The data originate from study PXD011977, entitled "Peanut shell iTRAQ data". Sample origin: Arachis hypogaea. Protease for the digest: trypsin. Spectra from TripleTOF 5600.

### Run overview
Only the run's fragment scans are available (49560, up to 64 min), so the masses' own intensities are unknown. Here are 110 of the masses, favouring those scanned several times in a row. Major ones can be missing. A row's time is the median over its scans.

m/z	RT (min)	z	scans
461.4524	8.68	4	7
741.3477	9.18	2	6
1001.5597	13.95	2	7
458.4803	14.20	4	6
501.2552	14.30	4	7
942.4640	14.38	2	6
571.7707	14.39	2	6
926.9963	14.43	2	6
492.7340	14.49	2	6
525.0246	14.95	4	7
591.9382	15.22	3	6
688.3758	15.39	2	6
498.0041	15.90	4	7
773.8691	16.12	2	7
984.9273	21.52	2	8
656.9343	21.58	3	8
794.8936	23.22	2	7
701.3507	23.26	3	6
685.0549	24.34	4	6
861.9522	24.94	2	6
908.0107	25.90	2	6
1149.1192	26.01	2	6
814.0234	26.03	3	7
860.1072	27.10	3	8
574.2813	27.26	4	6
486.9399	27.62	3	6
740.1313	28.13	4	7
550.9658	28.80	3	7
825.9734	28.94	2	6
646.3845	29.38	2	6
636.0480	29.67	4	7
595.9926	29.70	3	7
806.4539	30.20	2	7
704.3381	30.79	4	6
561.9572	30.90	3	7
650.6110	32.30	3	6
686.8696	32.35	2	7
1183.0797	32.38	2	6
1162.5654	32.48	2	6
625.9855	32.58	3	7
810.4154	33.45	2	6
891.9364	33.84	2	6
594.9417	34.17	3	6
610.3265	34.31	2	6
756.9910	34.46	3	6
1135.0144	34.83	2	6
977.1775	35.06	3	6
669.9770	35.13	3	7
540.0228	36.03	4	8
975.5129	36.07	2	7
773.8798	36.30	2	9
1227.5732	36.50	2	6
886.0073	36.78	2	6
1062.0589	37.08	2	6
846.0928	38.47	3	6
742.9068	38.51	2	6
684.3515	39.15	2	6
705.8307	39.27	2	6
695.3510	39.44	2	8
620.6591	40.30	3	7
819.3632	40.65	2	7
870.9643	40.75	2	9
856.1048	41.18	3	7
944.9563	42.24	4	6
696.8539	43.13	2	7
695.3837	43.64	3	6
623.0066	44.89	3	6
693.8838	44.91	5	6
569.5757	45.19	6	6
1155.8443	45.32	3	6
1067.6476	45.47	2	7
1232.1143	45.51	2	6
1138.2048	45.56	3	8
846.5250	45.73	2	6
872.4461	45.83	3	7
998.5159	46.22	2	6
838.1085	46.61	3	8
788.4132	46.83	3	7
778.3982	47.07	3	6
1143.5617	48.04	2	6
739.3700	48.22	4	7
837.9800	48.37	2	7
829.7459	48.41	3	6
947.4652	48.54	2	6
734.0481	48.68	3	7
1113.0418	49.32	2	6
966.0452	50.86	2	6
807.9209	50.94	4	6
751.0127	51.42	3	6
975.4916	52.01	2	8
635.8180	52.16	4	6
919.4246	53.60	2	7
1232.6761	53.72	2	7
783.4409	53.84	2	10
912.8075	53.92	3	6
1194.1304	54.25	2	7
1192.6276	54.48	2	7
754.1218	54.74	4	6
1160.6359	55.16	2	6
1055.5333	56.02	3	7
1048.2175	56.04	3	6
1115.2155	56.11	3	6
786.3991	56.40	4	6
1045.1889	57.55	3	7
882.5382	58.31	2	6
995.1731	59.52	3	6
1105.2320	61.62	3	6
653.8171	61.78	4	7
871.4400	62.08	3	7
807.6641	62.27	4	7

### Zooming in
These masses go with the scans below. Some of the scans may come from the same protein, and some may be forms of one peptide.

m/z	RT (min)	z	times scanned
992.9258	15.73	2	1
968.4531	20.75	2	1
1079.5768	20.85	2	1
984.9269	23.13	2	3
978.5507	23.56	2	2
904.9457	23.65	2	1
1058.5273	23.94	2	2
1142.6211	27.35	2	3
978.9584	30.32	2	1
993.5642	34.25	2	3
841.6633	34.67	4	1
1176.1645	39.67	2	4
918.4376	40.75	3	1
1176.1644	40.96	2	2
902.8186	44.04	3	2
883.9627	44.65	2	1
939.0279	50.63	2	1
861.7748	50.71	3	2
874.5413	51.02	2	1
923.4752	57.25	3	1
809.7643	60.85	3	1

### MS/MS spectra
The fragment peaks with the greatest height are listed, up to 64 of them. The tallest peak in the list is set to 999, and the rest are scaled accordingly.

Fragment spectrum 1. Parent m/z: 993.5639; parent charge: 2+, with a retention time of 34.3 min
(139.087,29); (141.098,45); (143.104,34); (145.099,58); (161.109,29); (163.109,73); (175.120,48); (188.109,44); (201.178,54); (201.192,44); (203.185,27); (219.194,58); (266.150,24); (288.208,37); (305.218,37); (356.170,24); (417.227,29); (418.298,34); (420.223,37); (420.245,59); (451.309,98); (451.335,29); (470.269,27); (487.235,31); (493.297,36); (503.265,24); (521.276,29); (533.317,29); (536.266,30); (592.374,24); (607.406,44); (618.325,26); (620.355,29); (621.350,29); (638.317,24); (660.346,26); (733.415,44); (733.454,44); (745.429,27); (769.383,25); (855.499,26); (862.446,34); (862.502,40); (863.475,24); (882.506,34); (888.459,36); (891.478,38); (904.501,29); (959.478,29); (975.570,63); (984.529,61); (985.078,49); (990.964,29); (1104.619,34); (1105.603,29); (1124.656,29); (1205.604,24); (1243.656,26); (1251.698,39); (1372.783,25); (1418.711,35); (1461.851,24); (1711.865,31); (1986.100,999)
Peak annotations:
451.309 → y1+
607.406 → y3+
882.506 → y5+
1124.656 → y7+
733.415 → y10++
420.245 → b1+
521.276 → b2+
620.355 → b3+
733.454 → b4+
862.502 → b5+
975.570 → b6+
1104.619 → b7+
1251.698 → b8+
503.265 → b2-H2O+
1418.711 → b10-H2O+
493.297 → a2+
592.374 → a3+
984.529 → prec-H2O++
985.078 → prec-NH3++
Top hit: (+304.21)-DTVLELEFQGVK(+304.21)
Probability correct: 99%
Protein: V-type proton ATPase catalytic subunit A (Ahy_A04g021649, A0A445DLJ6)

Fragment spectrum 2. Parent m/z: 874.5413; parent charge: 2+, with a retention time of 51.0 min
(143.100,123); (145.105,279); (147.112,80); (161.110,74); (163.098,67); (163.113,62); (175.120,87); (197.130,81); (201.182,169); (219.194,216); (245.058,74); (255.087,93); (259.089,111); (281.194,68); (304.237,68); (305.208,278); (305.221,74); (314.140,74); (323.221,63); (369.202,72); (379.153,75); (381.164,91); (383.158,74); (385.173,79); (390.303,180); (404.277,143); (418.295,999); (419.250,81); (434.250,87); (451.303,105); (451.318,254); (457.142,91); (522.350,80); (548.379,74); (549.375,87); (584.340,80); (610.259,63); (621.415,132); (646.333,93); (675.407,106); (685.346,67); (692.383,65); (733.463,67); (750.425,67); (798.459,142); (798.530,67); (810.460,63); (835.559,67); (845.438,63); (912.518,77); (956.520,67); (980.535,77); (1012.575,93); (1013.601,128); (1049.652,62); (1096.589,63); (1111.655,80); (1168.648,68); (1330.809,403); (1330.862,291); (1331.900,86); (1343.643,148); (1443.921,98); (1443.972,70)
Peak annotations:
451.318 → y1+
522.350 → y2+
621.415 → y3+
835.559 → y5+
1049.652 → y7+
1330.809 → y10+
418.295 → b1+
798.530 → b5+
390.303 → a1+
305.208 → cleaved tag
Top hit: (+304.21)-IPALVDTLVAK(+304.21)
Probability correct: 99%
Protein: 65-kDa microtubule-associated protein (Ahy_B07g088720, A0A444YF82)

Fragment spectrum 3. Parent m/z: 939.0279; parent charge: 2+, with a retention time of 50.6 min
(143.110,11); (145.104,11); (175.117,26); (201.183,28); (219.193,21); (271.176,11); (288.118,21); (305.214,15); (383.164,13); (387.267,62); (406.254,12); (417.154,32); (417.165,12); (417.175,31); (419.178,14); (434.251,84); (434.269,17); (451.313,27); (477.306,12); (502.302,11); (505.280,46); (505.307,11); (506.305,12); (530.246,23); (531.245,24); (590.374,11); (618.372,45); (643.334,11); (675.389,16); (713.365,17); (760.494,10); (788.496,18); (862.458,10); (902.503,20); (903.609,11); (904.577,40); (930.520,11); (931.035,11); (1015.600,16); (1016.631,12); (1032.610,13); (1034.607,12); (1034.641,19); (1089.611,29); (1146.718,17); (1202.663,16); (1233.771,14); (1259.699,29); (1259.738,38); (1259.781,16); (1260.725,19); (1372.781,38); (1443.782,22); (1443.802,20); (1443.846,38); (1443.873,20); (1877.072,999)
Peak annotations:
175.117 → y1+
387.267 → y3+
502.302 → y4+
862.458 → y7+
1089.611 → y9+
1202.663 → y10+
1259.699 → y11+
1372.781 → y12+
1443.846 → y13+
434.251 → b1+
505.280 → b2+
618.372 → b3+
675.389 → b4+
788.496 → b5+
902.503 → b6+
1015.600 → b7+
271.176 → y2-NH3+
406.254 → a1+
477.306 → a2+
590.374 → a3+
930.520 → prec-NH3++
1877.072 → prec+
305.214 → cleaved tag
931.035 → prec-NH3++ M+1
Top hit: (+304.21)-EALGLNLFNVDVIR
Probability correct: 99%
Protein: Inositol-tetrakisphosphate 1-kinase (Ahy_A01g001989, A0A445EPW6)

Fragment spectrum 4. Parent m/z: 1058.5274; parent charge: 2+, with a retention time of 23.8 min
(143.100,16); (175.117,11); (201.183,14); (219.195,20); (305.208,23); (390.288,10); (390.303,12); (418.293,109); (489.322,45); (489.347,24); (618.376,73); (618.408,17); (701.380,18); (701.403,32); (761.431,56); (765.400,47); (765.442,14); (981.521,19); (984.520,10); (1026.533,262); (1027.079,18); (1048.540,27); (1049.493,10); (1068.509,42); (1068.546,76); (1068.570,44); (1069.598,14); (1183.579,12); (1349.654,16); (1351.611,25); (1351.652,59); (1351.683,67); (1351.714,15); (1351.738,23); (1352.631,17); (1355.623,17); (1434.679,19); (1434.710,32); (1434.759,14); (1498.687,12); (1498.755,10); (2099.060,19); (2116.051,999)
Peak annotations:
175.117 → y1+
761.431 → y7+
981.521 → y9+
1068.546 → y10+
1183.579 → y11+
1351.652 → y13+
1498.687 → y14+
418.293 → b1+
489.322 → b2+
618.376 → b3+
765.400 → b4+
1048.540 → b7+
1355.623 → b10+
701.403 → b4-CH4SO+
984.520 → b7-CH4SO+
1434.679 → b11-H2O+
390.303 → a1+
1026.533 → prec-CH4SO++
1049.493 → prec-H2O++
2116.051 → prec+
305.208 → cleaved tag
Top hit: (+304.21)-LAEM(+15.99)PADSGYPAYLAAR
Probability correct: 99%
Protein: V-type proton ATPase catalytic subunit A (Ahy_A04g021649, A0A445DLJ6)

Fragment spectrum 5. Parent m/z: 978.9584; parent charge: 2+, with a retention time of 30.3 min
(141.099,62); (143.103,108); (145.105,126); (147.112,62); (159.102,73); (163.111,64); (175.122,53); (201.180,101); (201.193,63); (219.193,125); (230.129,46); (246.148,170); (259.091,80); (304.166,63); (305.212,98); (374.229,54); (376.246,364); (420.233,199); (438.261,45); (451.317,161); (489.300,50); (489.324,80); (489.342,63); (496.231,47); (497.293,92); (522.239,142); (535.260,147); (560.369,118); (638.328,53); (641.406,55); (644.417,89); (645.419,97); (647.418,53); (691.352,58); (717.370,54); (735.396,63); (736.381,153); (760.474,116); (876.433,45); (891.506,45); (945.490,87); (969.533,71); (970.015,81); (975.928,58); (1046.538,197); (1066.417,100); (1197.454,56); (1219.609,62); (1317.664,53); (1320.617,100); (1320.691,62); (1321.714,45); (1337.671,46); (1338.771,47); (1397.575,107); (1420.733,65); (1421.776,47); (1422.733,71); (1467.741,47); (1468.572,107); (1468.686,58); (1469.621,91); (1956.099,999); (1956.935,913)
Peak annotations:
175.122 → y1+
522.239 → y4+
1066.417 → y10+
1197.454 → y11+
1397.575 → y13+
1468.572 → y14+
376.246 → b1+
489.342 → b2+
560.369 → b3+
647.418 → b4+
760.474 → b5+
891.506 → b6+
1320.691 → b11+
1956.935 → prec+
305.212 → cleaved tag
1321.714 → b11+ M+1
Top hit: (+304.21)-AIASLMGGGEEDSEMR
Probability correct: 99%
Protein: Glycosyltransferase (Ahy_B05g079613, A0A444ZAI1)

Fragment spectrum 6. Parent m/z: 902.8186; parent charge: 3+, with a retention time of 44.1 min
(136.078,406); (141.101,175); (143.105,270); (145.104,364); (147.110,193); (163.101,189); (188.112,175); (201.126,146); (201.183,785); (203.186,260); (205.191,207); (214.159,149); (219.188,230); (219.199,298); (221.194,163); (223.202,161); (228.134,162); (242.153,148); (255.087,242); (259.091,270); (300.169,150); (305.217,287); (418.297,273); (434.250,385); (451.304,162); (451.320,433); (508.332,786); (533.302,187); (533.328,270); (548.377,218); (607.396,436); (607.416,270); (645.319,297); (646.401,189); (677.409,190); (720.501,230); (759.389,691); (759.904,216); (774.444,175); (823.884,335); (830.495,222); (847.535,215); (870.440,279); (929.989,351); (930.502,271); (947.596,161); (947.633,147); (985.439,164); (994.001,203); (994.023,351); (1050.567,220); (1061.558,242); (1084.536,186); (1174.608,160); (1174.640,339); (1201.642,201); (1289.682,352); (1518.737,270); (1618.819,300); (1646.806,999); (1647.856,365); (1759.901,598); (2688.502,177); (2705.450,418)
Peak annotations:
451.320 → y1+
508.332 → y2+
607.416 → y3+
720.501 → y4+
947.633 → y6+
1647.856 → y12+
434.250 → b1+
533.328 → b2+
646.401 → b3+
774.444 → b4+
1174.640 → b7+
1289.682 → b8+
645.319 → b8++
759.389 → b10++
1646.806 → b11+
823.884 → b11++
1759.901 → b12+
929.989 → b13++
994.023 → b14++
1050.567 → b15++
1618.819 → a11+
214.159 → internal LQ-CO
228.134 → internal VQ
242.153 → internal LQ
305.217 → cleaved tag
930.502 → b13++ M+1
Top hit: (+304.21)-EVLQREDDLN(+0.98)EIVQLVGK(+304.21)
Probability correct: 98%
Protein: V-type proton ATPase catalytic subunit A (Ahy_A04g021649, A0A445DLJ6)

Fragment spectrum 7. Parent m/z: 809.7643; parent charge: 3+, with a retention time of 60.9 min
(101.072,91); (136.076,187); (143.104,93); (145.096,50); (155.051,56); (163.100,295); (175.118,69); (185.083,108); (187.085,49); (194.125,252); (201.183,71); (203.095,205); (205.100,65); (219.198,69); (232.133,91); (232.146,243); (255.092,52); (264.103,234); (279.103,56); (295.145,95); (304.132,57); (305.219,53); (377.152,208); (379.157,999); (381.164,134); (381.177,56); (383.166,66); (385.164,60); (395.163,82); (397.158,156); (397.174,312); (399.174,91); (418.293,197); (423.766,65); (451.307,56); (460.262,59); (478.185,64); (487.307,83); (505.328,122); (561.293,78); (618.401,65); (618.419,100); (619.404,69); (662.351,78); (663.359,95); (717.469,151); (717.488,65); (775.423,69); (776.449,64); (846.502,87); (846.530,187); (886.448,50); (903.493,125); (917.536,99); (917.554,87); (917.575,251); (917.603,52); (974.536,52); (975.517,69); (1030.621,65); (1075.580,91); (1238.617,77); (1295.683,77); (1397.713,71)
Peak annotations: no assignments
Top hit: none found
Part of the spectrum fits: (+304.21)-ISLVEALTGYTAQLTTLDGR/3 at m/z 809.43, with y1+ 175.118, b2+ 505.328, y5+ 561.293, b3+ 618.419, y6+ 662.351, b4+ 717.488, y7+ 775.423, b5+ 846.530, y8+ 903.493, b6+ 917.554, y9+ 974.536, y10+ 1075.580

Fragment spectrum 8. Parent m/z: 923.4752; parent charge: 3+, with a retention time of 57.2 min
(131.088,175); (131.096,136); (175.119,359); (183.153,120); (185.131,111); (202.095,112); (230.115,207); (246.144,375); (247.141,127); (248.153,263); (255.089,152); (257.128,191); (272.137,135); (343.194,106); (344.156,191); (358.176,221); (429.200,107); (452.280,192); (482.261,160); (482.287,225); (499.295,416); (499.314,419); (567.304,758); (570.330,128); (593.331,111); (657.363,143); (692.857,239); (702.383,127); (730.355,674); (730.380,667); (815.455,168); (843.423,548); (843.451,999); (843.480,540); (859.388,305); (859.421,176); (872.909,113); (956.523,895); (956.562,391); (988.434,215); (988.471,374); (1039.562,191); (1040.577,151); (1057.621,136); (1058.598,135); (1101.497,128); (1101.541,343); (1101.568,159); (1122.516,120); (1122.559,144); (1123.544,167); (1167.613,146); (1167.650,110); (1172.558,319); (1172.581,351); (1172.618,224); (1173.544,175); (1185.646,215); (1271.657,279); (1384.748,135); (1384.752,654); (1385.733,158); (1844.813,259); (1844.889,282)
Peak annotations:
175.119 → y1+
499.295 → y4+
570.330 → y5+
730.355 → y6+
859.421 → y7+
988.434 → y8+
1101.541 → y9+
1172.581 → y10+
1271.657 → y11+
692.857 → y12++
1101.568 → y19++
452.280 → b1+
567.304 → b2+
730.380 → b3+
843.451 → b4+
956.523 → b5+
1057.621 → b6+
1185.646 → b7+
1384.748 → b9+
272.137 → y2-NH3+
482.261 → y4-NH3+
1039.562 → b6-H2O+
1167.650 → b7-H2O+
702.383 → a3+
815.455 → a4+
185.131 → internal AL
230.115 → internal TQ
257.128 → internal QQ
343.194 → internal LTQ
358.176 → internal TQQ
1040.577 → b6-H2O+ M+1
1385.733 → b9+ M+1
Top hit: (+304.21)-FDYILTQQALVALEEC(+57.02)APINR
Probability correct: 99%
Protein: Ketol-acid reductoisomerase, chloroplastic (Ahy_B02g057799, A0A445ADB6)

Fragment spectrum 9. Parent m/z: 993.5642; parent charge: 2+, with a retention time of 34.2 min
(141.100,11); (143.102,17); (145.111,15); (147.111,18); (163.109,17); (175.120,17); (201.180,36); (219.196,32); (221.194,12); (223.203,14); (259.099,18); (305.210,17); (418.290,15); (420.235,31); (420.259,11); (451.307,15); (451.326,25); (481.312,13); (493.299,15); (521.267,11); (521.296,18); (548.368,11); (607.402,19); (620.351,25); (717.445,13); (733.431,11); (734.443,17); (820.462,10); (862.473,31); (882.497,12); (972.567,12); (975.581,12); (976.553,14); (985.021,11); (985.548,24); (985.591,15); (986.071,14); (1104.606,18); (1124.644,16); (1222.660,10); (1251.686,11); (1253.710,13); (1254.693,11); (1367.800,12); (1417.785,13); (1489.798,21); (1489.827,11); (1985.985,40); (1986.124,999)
The same precursor as scan 1 and at about the same time. Recurring here: that scan's b1+, b3+, b6+, b7+, b8+, y3+ and y7+.
Peak annotations:
451.326 → y1+
607.402 → y3+
1124.644 → y7+
1253.710 → y8+
420.235 → b1+
521.296 → b2+
620.351 → b3+
733.431 → b4+
862.473 → b5+
975.581 → b6+
1104.606 → b7+
1251.686 → b8+
717.445 → y4-H2O+
493.299 → a2+
985.021 → prec-NH3++
1986.124 → prec+
305.210 → cleaved tag
1254.693 → y8+ M+1
Top hit: (+304.21)-DTVLELEFQGVK(+304.21)
Probability correct: 90%
Protein: V-type proton ATPase catalytic subunit A (Ahy_A04g021649, A0A445DLJ6)

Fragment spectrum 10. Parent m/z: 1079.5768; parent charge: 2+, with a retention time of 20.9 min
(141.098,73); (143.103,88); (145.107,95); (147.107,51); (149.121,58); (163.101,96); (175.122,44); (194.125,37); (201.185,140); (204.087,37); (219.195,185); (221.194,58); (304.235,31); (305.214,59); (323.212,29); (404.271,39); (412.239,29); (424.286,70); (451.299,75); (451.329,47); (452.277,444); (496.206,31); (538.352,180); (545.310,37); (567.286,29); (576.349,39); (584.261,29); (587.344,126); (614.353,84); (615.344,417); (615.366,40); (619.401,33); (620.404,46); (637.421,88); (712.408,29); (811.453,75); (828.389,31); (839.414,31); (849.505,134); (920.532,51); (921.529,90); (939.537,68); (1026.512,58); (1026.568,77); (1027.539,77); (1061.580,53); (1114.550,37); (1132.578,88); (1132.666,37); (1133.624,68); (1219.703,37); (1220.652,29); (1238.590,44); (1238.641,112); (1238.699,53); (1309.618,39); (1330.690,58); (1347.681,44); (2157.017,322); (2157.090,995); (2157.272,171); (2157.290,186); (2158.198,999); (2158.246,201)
Peak annotations:
451.329 → y1+
538.352 → y2+
637.421 → y3+
849.505 → y5+
920.532 → y6+
1132.578 → y8+
1347.681 → y10+
452.277 → b1+
615.344 → b2+
712.408 → b3+
811.453 → b4+
939.537 → b5+
1026.568 → b6+
1238.641 → b8+
619.401 → y3-H2O+
620.404 → y3-NH3+
1330.690 → y10-NH3+
921.529 → b5-H2O+
1220.652 → b8-H2O+
424.286 → a1+
587.344 → a2+
2158.198 → prec+
496.206 → internal PDAPD
305.214 → cleaved tag
Top hit: (+304.21)-FYPVQSPDAPDVSK(+304.21)
Probability correct: 99%
Protein: Uncharacterized protein (Ahy_A07g037162, A0A445CHX7)

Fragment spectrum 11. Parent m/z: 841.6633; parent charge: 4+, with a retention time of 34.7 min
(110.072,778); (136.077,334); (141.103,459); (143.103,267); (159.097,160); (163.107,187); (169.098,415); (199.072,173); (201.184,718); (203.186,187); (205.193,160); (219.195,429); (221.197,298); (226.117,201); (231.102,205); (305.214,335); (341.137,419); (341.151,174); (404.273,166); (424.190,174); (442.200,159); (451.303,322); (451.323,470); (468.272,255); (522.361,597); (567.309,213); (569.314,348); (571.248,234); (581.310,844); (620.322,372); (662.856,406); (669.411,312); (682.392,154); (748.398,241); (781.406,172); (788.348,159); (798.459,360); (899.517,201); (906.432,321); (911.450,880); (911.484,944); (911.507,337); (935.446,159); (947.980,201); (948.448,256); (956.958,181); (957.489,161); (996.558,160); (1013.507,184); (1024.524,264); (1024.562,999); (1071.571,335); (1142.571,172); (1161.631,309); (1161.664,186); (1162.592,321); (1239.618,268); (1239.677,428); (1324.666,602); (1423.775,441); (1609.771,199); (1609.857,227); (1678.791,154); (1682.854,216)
Peak annotations:
451.323 → y1+
522.361 → y2+
669.411 → y3+
798.459 → y4+
899.517 → y5+
1071.571 → y7+
1142.571 → y8+
1239.677 → y9+
620.322 → y9++
935.446 → y15++
468.272 → b1+
569.314 → b2+
682.392 → b3+
911.484 → b5+
1024.562 → b6+
1161.631 → b7+
581.310 → b7++
1324.666 → b8+
662.856 → b8++
1423.775 → b9+
1609.857 → b11+
906.432 → b13++
956.958 → b14++
1013.507 → b15++
996.558 → y6-H2O+
1678.791 → b12-H2O+
947.980 → b14-H2O++
948.448 → b14-NH3++
141.103 → internal PA-CO
169.098 → internal PA
226.117 → internal PAG
110.072 → imm H
136.077 → imm Y
305.214 → cleaved tag
Top hit: (+304.21)-YTINDIHYVADSDTLVPAGDTEFAK(+304.21)
Probability correct: 99%
Protein: Ketose-bisphosphate aldolase class-II family protein (DS421_19g645800, A0A6B9V6H0)

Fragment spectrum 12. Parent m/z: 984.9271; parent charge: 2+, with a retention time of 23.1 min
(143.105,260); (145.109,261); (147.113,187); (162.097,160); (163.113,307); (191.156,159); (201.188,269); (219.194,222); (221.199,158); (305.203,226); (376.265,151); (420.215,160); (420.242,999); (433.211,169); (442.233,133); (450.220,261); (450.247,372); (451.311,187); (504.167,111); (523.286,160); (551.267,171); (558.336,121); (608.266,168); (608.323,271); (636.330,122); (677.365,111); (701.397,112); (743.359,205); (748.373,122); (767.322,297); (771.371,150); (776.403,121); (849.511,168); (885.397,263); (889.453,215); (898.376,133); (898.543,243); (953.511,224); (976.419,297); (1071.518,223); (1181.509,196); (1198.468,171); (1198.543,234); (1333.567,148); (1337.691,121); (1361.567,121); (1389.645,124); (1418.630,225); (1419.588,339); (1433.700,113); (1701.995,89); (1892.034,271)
Peak annotations:
450.220 → y4+
767.322 → y7+
898.376 → y8+
1198.543 → y11+
1361.567 → y12+
1418.630 → y13+
420.242 → b1+
551.267 → b2+
608.323 → b3+
771.371 → b4+
885.397 → b5+
1071.518 → b7+
1333.567 → b9+
433.211 → y4-NH3+
1181.509 → y11-NH3+
523.286 → a2+
976.419 → prec-NH3++
Top hit: (+304.21)-DMGYNVSMMADSTSR
Probability correct: 99%
Protein: V-type proton ATPase catalytic subunit A (Ahy_A04g021649, A0A445DLJ6)

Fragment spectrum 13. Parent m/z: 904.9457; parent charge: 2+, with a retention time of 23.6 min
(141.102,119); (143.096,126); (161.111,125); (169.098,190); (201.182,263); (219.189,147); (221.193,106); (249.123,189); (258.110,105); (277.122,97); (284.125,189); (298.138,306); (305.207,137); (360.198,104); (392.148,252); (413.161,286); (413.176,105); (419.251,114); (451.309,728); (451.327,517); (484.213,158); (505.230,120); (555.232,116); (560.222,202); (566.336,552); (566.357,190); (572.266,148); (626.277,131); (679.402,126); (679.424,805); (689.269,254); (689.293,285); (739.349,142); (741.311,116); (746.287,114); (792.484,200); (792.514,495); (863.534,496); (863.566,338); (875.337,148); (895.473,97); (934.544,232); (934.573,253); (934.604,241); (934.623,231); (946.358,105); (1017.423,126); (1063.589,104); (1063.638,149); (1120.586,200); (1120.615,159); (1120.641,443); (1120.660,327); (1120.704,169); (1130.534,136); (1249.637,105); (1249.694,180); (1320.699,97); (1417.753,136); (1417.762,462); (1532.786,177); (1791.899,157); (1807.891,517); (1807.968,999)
Peak annotations:
451.327 → y1+
566.336 → y2+
679.424 → y3+
792.514 → y4+
863.534 → y5+
934.573 → y6+
1063.638 → y7+
1120.660 → y8+
1249.694 → y9+
1320.699 → y10+
1417.762 → y11+
1532.786 → y12+
277.122 → b2+
392.148 → b3+
560.222 → b5+
689.269 → b6+
746.287 → b7+
875.337 → b8+
946.358 → b9+
1017.423 → b10+
1130.534 → b11+
249.123 → a2+
141.102 → internal PA-CO
169.098 → internal PA
258.110 → internal AEG
284.125 → internal DPA
298.138 → internal PAE
413.161 → internal EDPA
555.232 → internal PAEGEA
305.207 → cleaved tag
Top hit: FEDPAEGEAALIDK(+304.21)
Probability correct: 99%
Protein: V-type proton ATPase catalytic subunit A (Ahy_A04g021649, A0A445DLJ6)

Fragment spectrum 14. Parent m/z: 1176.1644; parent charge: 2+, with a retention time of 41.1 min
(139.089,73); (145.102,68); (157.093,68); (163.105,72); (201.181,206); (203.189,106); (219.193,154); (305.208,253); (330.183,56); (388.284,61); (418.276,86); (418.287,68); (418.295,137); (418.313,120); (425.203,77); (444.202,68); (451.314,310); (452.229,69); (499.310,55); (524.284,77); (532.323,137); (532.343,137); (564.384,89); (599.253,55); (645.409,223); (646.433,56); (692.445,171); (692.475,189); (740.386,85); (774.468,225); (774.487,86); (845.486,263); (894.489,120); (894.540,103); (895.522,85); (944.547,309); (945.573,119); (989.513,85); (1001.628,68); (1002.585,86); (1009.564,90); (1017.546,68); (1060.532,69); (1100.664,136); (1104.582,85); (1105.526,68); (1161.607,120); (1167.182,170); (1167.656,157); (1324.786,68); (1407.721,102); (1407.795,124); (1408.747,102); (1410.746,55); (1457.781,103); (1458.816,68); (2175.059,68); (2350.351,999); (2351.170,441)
Peak annotations:
451.314 → y1+
564.384 → y2+
692.475 → y4+
894.540 → y6+
1009.564 → y7+
1407.795 → y11+
418.295 → b1+
532.343 → b2+
645.409 → b3+
774.468 → b4+
845.486 → b5+
944.547 → b6+
1001.628 → b7+
1100.664 → b8+
1457.781 → b11+
1104.582 → y8-H2O+
1324.786 → b10-H2O+
1167.182 → prec-H2O++
1167.656 → prec-NH3++
305.208 → cleaved tag
Top hit: (+304.21)-LNLEAVGVELDSN(+0.98)GAIK(+304.21)
Probability correct: 90%
Protein: Glutathione reductase (Ahy_A05g021745, A0A445CYF4)

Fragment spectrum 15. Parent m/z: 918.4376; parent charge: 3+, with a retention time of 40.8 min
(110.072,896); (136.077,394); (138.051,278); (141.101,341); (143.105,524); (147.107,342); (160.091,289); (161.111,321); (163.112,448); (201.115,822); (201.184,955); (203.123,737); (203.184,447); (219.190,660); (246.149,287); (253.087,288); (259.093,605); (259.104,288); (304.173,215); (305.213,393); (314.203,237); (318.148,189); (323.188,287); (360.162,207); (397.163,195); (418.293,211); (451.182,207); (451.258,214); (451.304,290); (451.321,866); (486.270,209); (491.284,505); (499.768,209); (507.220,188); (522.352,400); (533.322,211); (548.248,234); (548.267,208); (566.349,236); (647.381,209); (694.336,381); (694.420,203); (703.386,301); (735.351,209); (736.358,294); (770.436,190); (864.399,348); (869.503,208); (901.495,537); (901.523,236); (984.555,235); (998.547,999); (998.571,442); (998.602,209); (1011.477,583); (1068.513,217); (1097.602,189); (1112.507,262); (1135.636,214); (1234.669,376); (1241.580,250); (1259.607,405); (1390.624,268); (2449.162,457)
Peak annotations:
451.321 → y1+
566.349 → y2+
703.386 → y3+
901.495 → y5+
451.258 → y5++
998.547 → y6+
499.768 → y6++
1135.636 → y7+
491.284 → b1+
735.351 → b3+
864.399 → b4+
1011.477 → b5+
1112.507 → b6+
1259.607 → b7+
1390.624 → b8+
1241.580 → b7-H2O+
360.162 → internal MLD
507.220 → internal FMLD
548.248 → internal PPTHD
110.072 → imm H
305.213 → cleaved tag
Top hit: (+304.21)-WEDEFTFMLDHPPTHDK(+304.21)
Probability correct: 99%
Protein: Synaptotagmin (Ahy_A03g016421, A0A445E374)

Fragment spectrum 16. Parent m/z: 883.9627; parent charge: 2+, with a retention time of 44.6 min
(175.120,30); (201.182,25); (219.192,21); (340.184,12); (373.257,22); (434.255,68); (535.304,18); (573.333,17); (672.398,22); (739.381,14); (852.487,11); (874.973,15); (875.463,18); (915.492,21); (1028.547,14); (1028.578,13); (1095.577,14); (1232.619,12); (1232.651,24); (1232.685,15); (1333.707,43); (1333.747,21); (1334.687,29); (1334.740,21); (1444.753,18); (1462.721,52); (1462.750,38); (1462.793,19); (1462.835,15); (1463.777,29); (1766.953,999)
Peak annotations:
175.120 → y1+
373.257 → y3+
573.333 → y5+
672.398 → y6+
915.492 → y8+
1028.578 → y9+
1232.651 → y11+
1333.707 → y12+
434.255 → b1+
535.304 → b2+
739.381 → b4+
852.487 → b5+
1095.577 → b7+
874.973 → prec-H2O++
875.463 → prec-NH3++
1766.953 → prec+
Top hit: (+304.21)-ETGFLNEVAEVVR
Probability correct: 99%
Protein: Glutamate--cysteine ligase, chloroplastic (Ahy_A03g012574, A0A445DTW0)

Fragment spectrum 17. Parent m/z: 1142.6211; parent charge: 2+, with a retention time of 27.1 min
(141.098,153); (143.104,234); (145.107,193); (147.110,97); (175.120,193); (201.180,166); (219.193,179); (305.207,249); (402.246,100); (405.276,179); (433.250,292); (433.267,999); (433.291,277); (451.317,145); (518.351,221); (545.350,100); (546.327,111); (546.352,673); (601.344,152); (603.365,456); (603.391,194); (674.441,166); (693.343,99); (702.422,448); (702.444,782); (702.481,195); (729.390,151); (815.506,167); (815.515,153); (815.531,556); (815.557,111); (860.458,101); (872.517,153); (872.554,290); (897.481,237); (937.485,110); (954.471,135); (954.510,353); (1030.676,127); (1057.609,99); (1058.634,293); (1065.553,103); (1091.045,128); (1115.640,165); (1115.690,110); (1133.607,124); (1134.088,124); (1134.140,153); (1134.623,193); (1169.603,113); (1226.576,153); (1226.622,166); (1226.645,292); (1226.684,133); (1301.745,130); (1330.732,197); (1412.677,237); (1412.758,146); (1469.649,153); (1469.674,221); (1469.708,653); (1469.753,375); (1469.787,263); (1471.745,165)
Peak annotations:
175.120 → y1+
402.246 → y3+
601.344 → y5+
729.390 → y6+
897.481 → y8+
954.510 → y9+
1169.603 → y11+
1226.622 → y12+
1412.677 → y13+
1469.708 → y14+
433.267 → b1+
546.352 → b2+
603.365 → b3+
702.444 → b4+
815.531 → b5+
872.554 → b6+
1058.634 → b7+
1115.640 → b8+
1330.732 → b10+
937.485 → y9-NH3+
1065.553 → y10-NH3+
405.276 → a1+
518.351 → a2+
674.441 → a4+
1133.607 → prec-H2O++
1134.088 → prec-NH3++
305.207 → cleaved tag
Top hit: (+304.21)-QIGVIGWGSQGPAQAQNLR
Probability correct: 99%
Protein: Ketol-acid reductoisomerase, chloroplastic (Ahy_B02g057799, A0A445ADB6)

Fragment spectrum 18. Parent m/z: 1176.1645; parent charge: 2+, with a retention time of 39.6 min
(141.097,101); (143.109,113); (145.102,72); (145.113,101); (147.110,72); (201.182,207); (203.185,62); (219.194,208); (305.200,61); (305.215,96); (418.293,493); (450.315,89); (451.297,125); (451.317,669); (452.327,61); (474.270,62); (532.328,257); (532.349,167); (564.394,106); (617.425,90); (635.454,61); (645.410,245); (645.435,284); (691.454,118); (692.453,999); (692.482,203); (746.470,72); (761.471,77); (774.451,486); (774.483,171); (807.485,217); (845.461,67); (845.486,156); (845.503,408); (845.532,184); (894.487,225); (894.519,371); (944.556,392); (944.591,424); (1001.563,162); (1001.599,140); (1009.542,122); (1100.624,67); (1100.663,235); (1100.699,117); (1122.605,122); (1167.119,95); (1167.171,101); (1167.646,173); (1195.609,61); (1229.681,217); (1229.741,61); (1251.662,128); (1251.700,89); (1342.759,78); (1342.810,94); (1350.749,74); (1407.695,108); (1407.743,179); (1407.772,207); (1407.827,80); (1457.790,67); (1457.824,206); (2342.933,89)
Same precursor as scan 14. Recurring here: that scan's b5+, b6+, b8+, y1+, y2+, y6+, y7+ and y11+.
Peak annotations:
451.317 → y1+
564.394 → y2+
635.454 → y3+
692.453 → y4+
807.485 → y5+
894.519 → y6+
1009.542 → y7+
1122.605 → y8+
1251.662 → y9+
1350.749 → y10+
1407.772 → y11+
418.293 → b1+
532.349 → b2+
645.435 → b3+
774.451 → b4+
845.503 → b5+
944.556 → b6+
1001.599 → b7+
1100.663 → b8+
1229.681 → b9+
1342.810 → b10+
1457.824 → b11+
845.461 → y14-NH3++
617.425 → a3+
746.470 → a4+
1167.171 → prec-H2O++
1167.646 → prec-NH3++
305.215 → cleaved tag
452.327 → y1+ M+1
Top hit: (+304.21)-LNLEAVGVELDSN(+0.98)GAIK(+304.21)
Probability correct: 90%
Protein: Glutathione reductase (Ahy_A05g021745, A0A445CYF4)

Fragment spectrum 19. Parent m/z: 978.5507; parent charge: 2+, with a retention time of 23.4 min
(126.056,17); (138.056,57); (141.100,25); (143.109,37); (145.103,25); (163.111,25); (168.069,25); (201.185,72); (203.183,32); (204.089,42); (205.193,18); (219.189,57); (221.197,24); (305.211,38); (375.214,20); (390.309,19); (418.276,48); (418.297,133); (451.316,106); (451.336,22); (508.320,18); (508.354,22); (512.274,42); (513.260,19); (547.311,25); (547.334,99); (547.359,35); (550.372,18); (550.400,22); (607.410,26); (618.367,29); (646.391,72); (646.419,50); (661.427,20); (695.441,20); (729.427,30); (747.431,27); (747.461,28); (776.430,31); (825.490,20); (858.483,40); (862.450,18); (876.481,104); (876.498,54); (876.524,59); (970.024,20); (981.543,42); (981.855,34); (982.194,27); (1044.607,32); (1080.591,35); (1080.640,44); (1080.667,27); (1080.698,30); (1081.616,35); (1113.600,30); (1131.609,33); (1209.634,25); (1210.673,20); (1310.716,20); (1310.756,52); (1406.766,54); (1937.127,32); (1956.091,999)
Peak annotations:
451.316 → y1+
550.400 → y2+
825.490 → y4+
1080.640 → y7+
1209.634 → y8+
1310.716 → y9+
418.297 → b1+
547.334 → b2+
646.419 → b3+
747.461 → b4+
876.498 → b5+
1044.607 → b7+
1131.609 → b8+
1406.766 → b10+
661.427 → y3-NH3+
729.427 → b4-H2O+
858.483 → b5-H2O+
1113.600 → b8-H2O+
390.309 → a1+
970.024 → prec-NH3++
305.211 → cleaved tag
Top hit: (+304.21)-IEVTEPASFQVK(+304.21)
Probability correct: 99%
Protein: Single-stranded DNA binding protein Ssb-like OB fold domain-containing protein (Ahy_A03g015201, A0A445DZZ3)

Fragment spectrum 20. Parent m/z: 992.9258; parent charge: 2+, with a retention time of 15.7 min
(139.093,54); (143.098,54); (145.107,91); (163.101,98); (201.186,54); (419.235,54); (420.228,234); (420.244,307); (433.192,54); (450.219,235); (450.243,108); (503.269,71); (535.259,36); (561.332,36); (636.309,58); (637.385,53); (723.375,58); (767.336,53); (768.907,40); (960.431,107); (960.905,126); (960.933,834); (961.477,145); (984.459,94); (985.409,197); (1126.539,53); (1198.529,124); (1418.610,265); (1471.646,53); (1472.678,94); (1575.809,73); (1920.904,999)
Against scan 12, the neutral mass is about 16.00 Da heavier. Recurring here: that scan's b1+, y7+, y11+ and y13+.
Peak annotations:
636.309 → y6+
767.336 → y7+
985.409 → y9+
1198.529 → y11+
1418.610 → y13+
420.244 → b1+
723.375 → b4-CH4SO+
1471.646 → b11-CH4SO+
960.933 → prec-CH4SO++
Top hit: (+304.21)-DM(+15.99)GYNVSMMADSTSR
Probability correct: 99%
Protein: V-type proton ATPase catalytic subunit A (Ahy_A04g021649, A0A445DLJ6)

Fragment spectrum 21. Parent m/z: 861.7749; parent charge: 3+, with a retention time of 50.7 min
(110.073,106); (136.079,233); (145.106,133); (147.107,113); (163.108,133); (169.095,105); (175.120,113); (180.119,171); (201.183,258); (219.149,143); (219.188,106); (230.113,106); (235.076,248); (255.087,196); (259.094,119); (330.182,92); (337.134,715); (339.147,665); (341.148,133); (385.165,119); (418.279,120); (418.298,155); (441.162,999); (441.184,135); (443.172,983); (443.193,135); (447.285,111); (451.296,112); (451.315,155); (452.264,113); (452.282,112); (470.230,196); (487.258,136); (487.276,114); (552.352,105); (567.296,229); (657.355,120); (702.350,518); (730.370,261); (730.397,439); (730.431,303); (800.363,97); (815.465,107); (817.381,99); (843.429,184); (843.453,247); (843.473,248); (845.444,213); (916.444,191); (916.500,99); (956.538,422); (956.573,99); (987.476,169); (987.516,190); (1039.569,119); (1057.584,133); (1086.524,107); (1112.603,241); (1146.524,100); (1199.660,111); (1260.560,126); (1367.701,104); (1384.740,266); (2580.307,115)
Peak annotations:
175.120 → y1+
487.258 → y4+
702.350 → y7+
817.381 → y8+
916.444 → y9+
987.476 → y10+
1086.524 → y11+
1199.660 → y12+
452.282 → b1+
567.296 → b2+
730.370 → b3+
843.453 → b4+
956.538 → b5+
1057.584 → b6+
1384.740 → b9+
470.230 → y4-NH3+
800.363 → y8-NH3+
1039.569 → b6-H2O+
1367.701 → b9-NH3+
815.465 → a4+
Top hit: (+304.21)-FDYILTQQALVAVDSGAPTNR
Probability correct: 99%
Protein: a variant or close relative of Ketol-acid reductoisomerase, chloroplastic (Ahy_B02g057799, A0A445ADB6)

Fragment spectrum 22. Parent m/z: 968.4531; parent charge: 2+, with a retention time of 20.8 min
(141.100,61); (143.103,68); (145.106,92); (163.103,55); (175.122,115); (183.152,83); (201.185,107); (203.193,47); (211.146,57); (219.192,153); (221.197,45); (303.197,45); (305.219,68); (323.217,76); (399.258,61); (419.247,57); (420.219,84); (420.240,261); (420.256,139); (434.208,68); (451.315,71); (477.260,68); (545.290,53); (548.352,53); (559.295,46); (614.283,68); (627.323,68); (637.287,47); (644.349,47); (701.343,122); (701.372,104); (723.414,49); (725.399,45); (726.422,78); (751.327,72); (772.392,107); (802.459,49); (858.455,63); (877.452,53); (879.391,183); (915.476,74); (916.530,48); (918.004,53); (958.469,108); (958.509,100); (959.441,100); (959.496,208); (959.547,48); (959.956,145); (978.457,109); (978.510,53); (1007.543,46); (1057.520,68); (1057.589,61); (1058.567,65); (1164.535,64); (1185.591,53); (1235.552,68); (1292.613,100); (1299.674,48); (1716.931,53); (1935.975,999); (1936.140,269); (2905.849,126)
Peak annotations:
175.122 → y1+
434.208 → y4+
644.349 → y6+
701.372 → y7+
772.392 → y8+
958.469 → y9+
1057.520 → y10+
1185.591 → y11+
1299.674 → y12+
420.240 → b1+
477.260 → b2+
637.287 → b3+
751.327 → b4+
879.391 → b5+
978.457 → b6+
1164.535 → b7+
1235.552 → b8+
1292.613 → b9+
627.323 → y6-NH3+
959.441 → prec-H2O++
959.956 → prec-NH3++
Top hit: (+304.21)-DGC(+57.02)NQVWAGPLSGDR
Probability correct: 99%
Protein: Alpha-galactosidase (Ahy_A10g048738, A0A445B5X3)

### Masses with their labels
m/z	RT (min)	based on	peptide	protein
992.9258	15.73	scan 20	(+304.21)-DM(+15.99)GYNVSMMADSTSR	V-type proton ATPase catalytic subunit A (A0A445DLJ6)
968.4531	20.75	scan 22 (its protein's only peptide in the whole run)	(+304.21)-DGC(+57.02)NQVWAGPLSGDR	Alpha-galactosidase (A0A445B5X3) (rests on one peptide)
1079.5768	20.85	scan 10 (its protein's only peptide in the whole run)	(+304.21)-FYPVQSPDAPDVSK(+304.21)	Uncharacterized protein (A0A445CHX7) (rests on one peptide)
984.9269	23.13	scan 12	(+304.21)-DMGYNVSMMADSTSR	V-type proton ATPase catalytic subunit A (A0A445DLJ6)
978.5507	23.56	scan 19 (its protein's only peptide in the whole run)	(+304.21)-IEVTEPASFQVK(+304.21)	Single-stranded DNA binding protein Ssb-like OB fold domain-containing protein (A0A445DZZ3) (rests on one peptide)
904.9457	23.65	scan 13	FEDPAEGEAALIDK(+304.21)	V-type proton ATPase catalytic subunit A (A0A445DLJ6)
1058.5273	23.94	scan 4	(+304.21)-LAEM(+15.99)PADSGYPAYLAAR	V-type proton ATPase catalytic subunit A (A0A445DLJ6)
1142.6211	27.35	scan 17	(+304.21)-QIGVIGWGSQGPAQAQNLR	Ketol-acid reductoisomerase, chloroplastic (A0A445ADB6)
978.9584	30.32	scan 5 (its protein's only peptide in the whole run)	(+304.21)-AIASLMGGGEEDSEMR	Glycosyltransferase (A0A444ZAI1) (rests on one peptide)
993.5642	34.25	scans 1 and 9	(+304.21)-DTVLELEFQGVK(+304.21)	V-type proton ATPase catalytic subunit A (A0A445DLJ6)
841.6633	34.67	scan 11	(+304.21)-YTINDIHYVADSDTLVPAGDTEFAK(+304.21)	Ketose-bisphosphate aldolase class-II family protein (A0A6B9V6H0)
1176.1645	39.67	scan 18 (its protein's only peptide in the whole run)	(+304.21)-LNLEAVGVELDSN(+0.98)GAIK(+304.21)	Glutathione reductase (A0A445CYF4) (rests on one peptide)
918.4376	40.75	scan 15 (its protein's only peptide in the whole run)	(+304.21)-WEDEFTFMLDHPPTHDK(+304.21)	Synaptotagmin (A0A445E374) (rests on one peptide)
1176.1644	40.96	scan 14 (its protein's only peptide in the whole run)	(+304.21)-LNLEAVGVELDSN(+0.98)GAIK(+304.21)	Glutathione reductase (A0A445CYF4) (rests on one peptide)
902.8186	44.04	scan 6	(+304.21)-EVLQREDDLN(+0.98)EIVQLVGK(+304.21)	V-type proton ATPase catalytic subunit A (A0A445DLJ6)
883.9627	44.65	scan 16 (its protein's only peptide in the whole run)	(+304.21)-ETGFLNEVAEVVR	Glutamate--cysteine ligase, chloroplastic (A0A445DTW0) (rests on one peptide)
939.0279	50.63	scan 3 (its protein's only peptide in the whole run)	(+304.21)-EALGLNLFNVDVIR	Inositol-tetrakisphosphate 1-kinase (A0A445EPW6) (rests on one peptide)
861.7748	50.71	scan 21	(+304.21)-FDYILTQQALVAVDSGAPTNR	a variant or close relative of Ketol-acid reductoisomerase, chloroplastic (A0A445ADB6)
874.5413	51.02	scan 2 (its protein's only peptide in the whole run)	(+304.21)-IPALVDTLVAK(+304.21)	65-kDa microtubule-associated protein (A0A444YF82) (rests on one peptide)
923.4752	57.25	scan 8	(+304.21)-FDYILTQQALVALEEC(+57.02)APINR	Ketol-acid reductoisomerase, chloroplastic (A0A445ADB6)
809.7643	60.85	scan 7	unknown	-

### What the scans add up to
- Scans 1, 4, 6, 9, 12, 13 and 20: 5 peptides of V-type proton ATPase catalytic subunit A (Ahy_A04g021649, A0A445DLJ6). These scans cover residues 275-286, 426-440, 452-468, 568-585 and 674-687 of its 707 residues.
- Scans 8, 17 and 21: 3 peptides of Ketol-acid reductoisomerase, chloroplastic (Ahy_B02g057799, A0A445ADB6) or of its close relatives.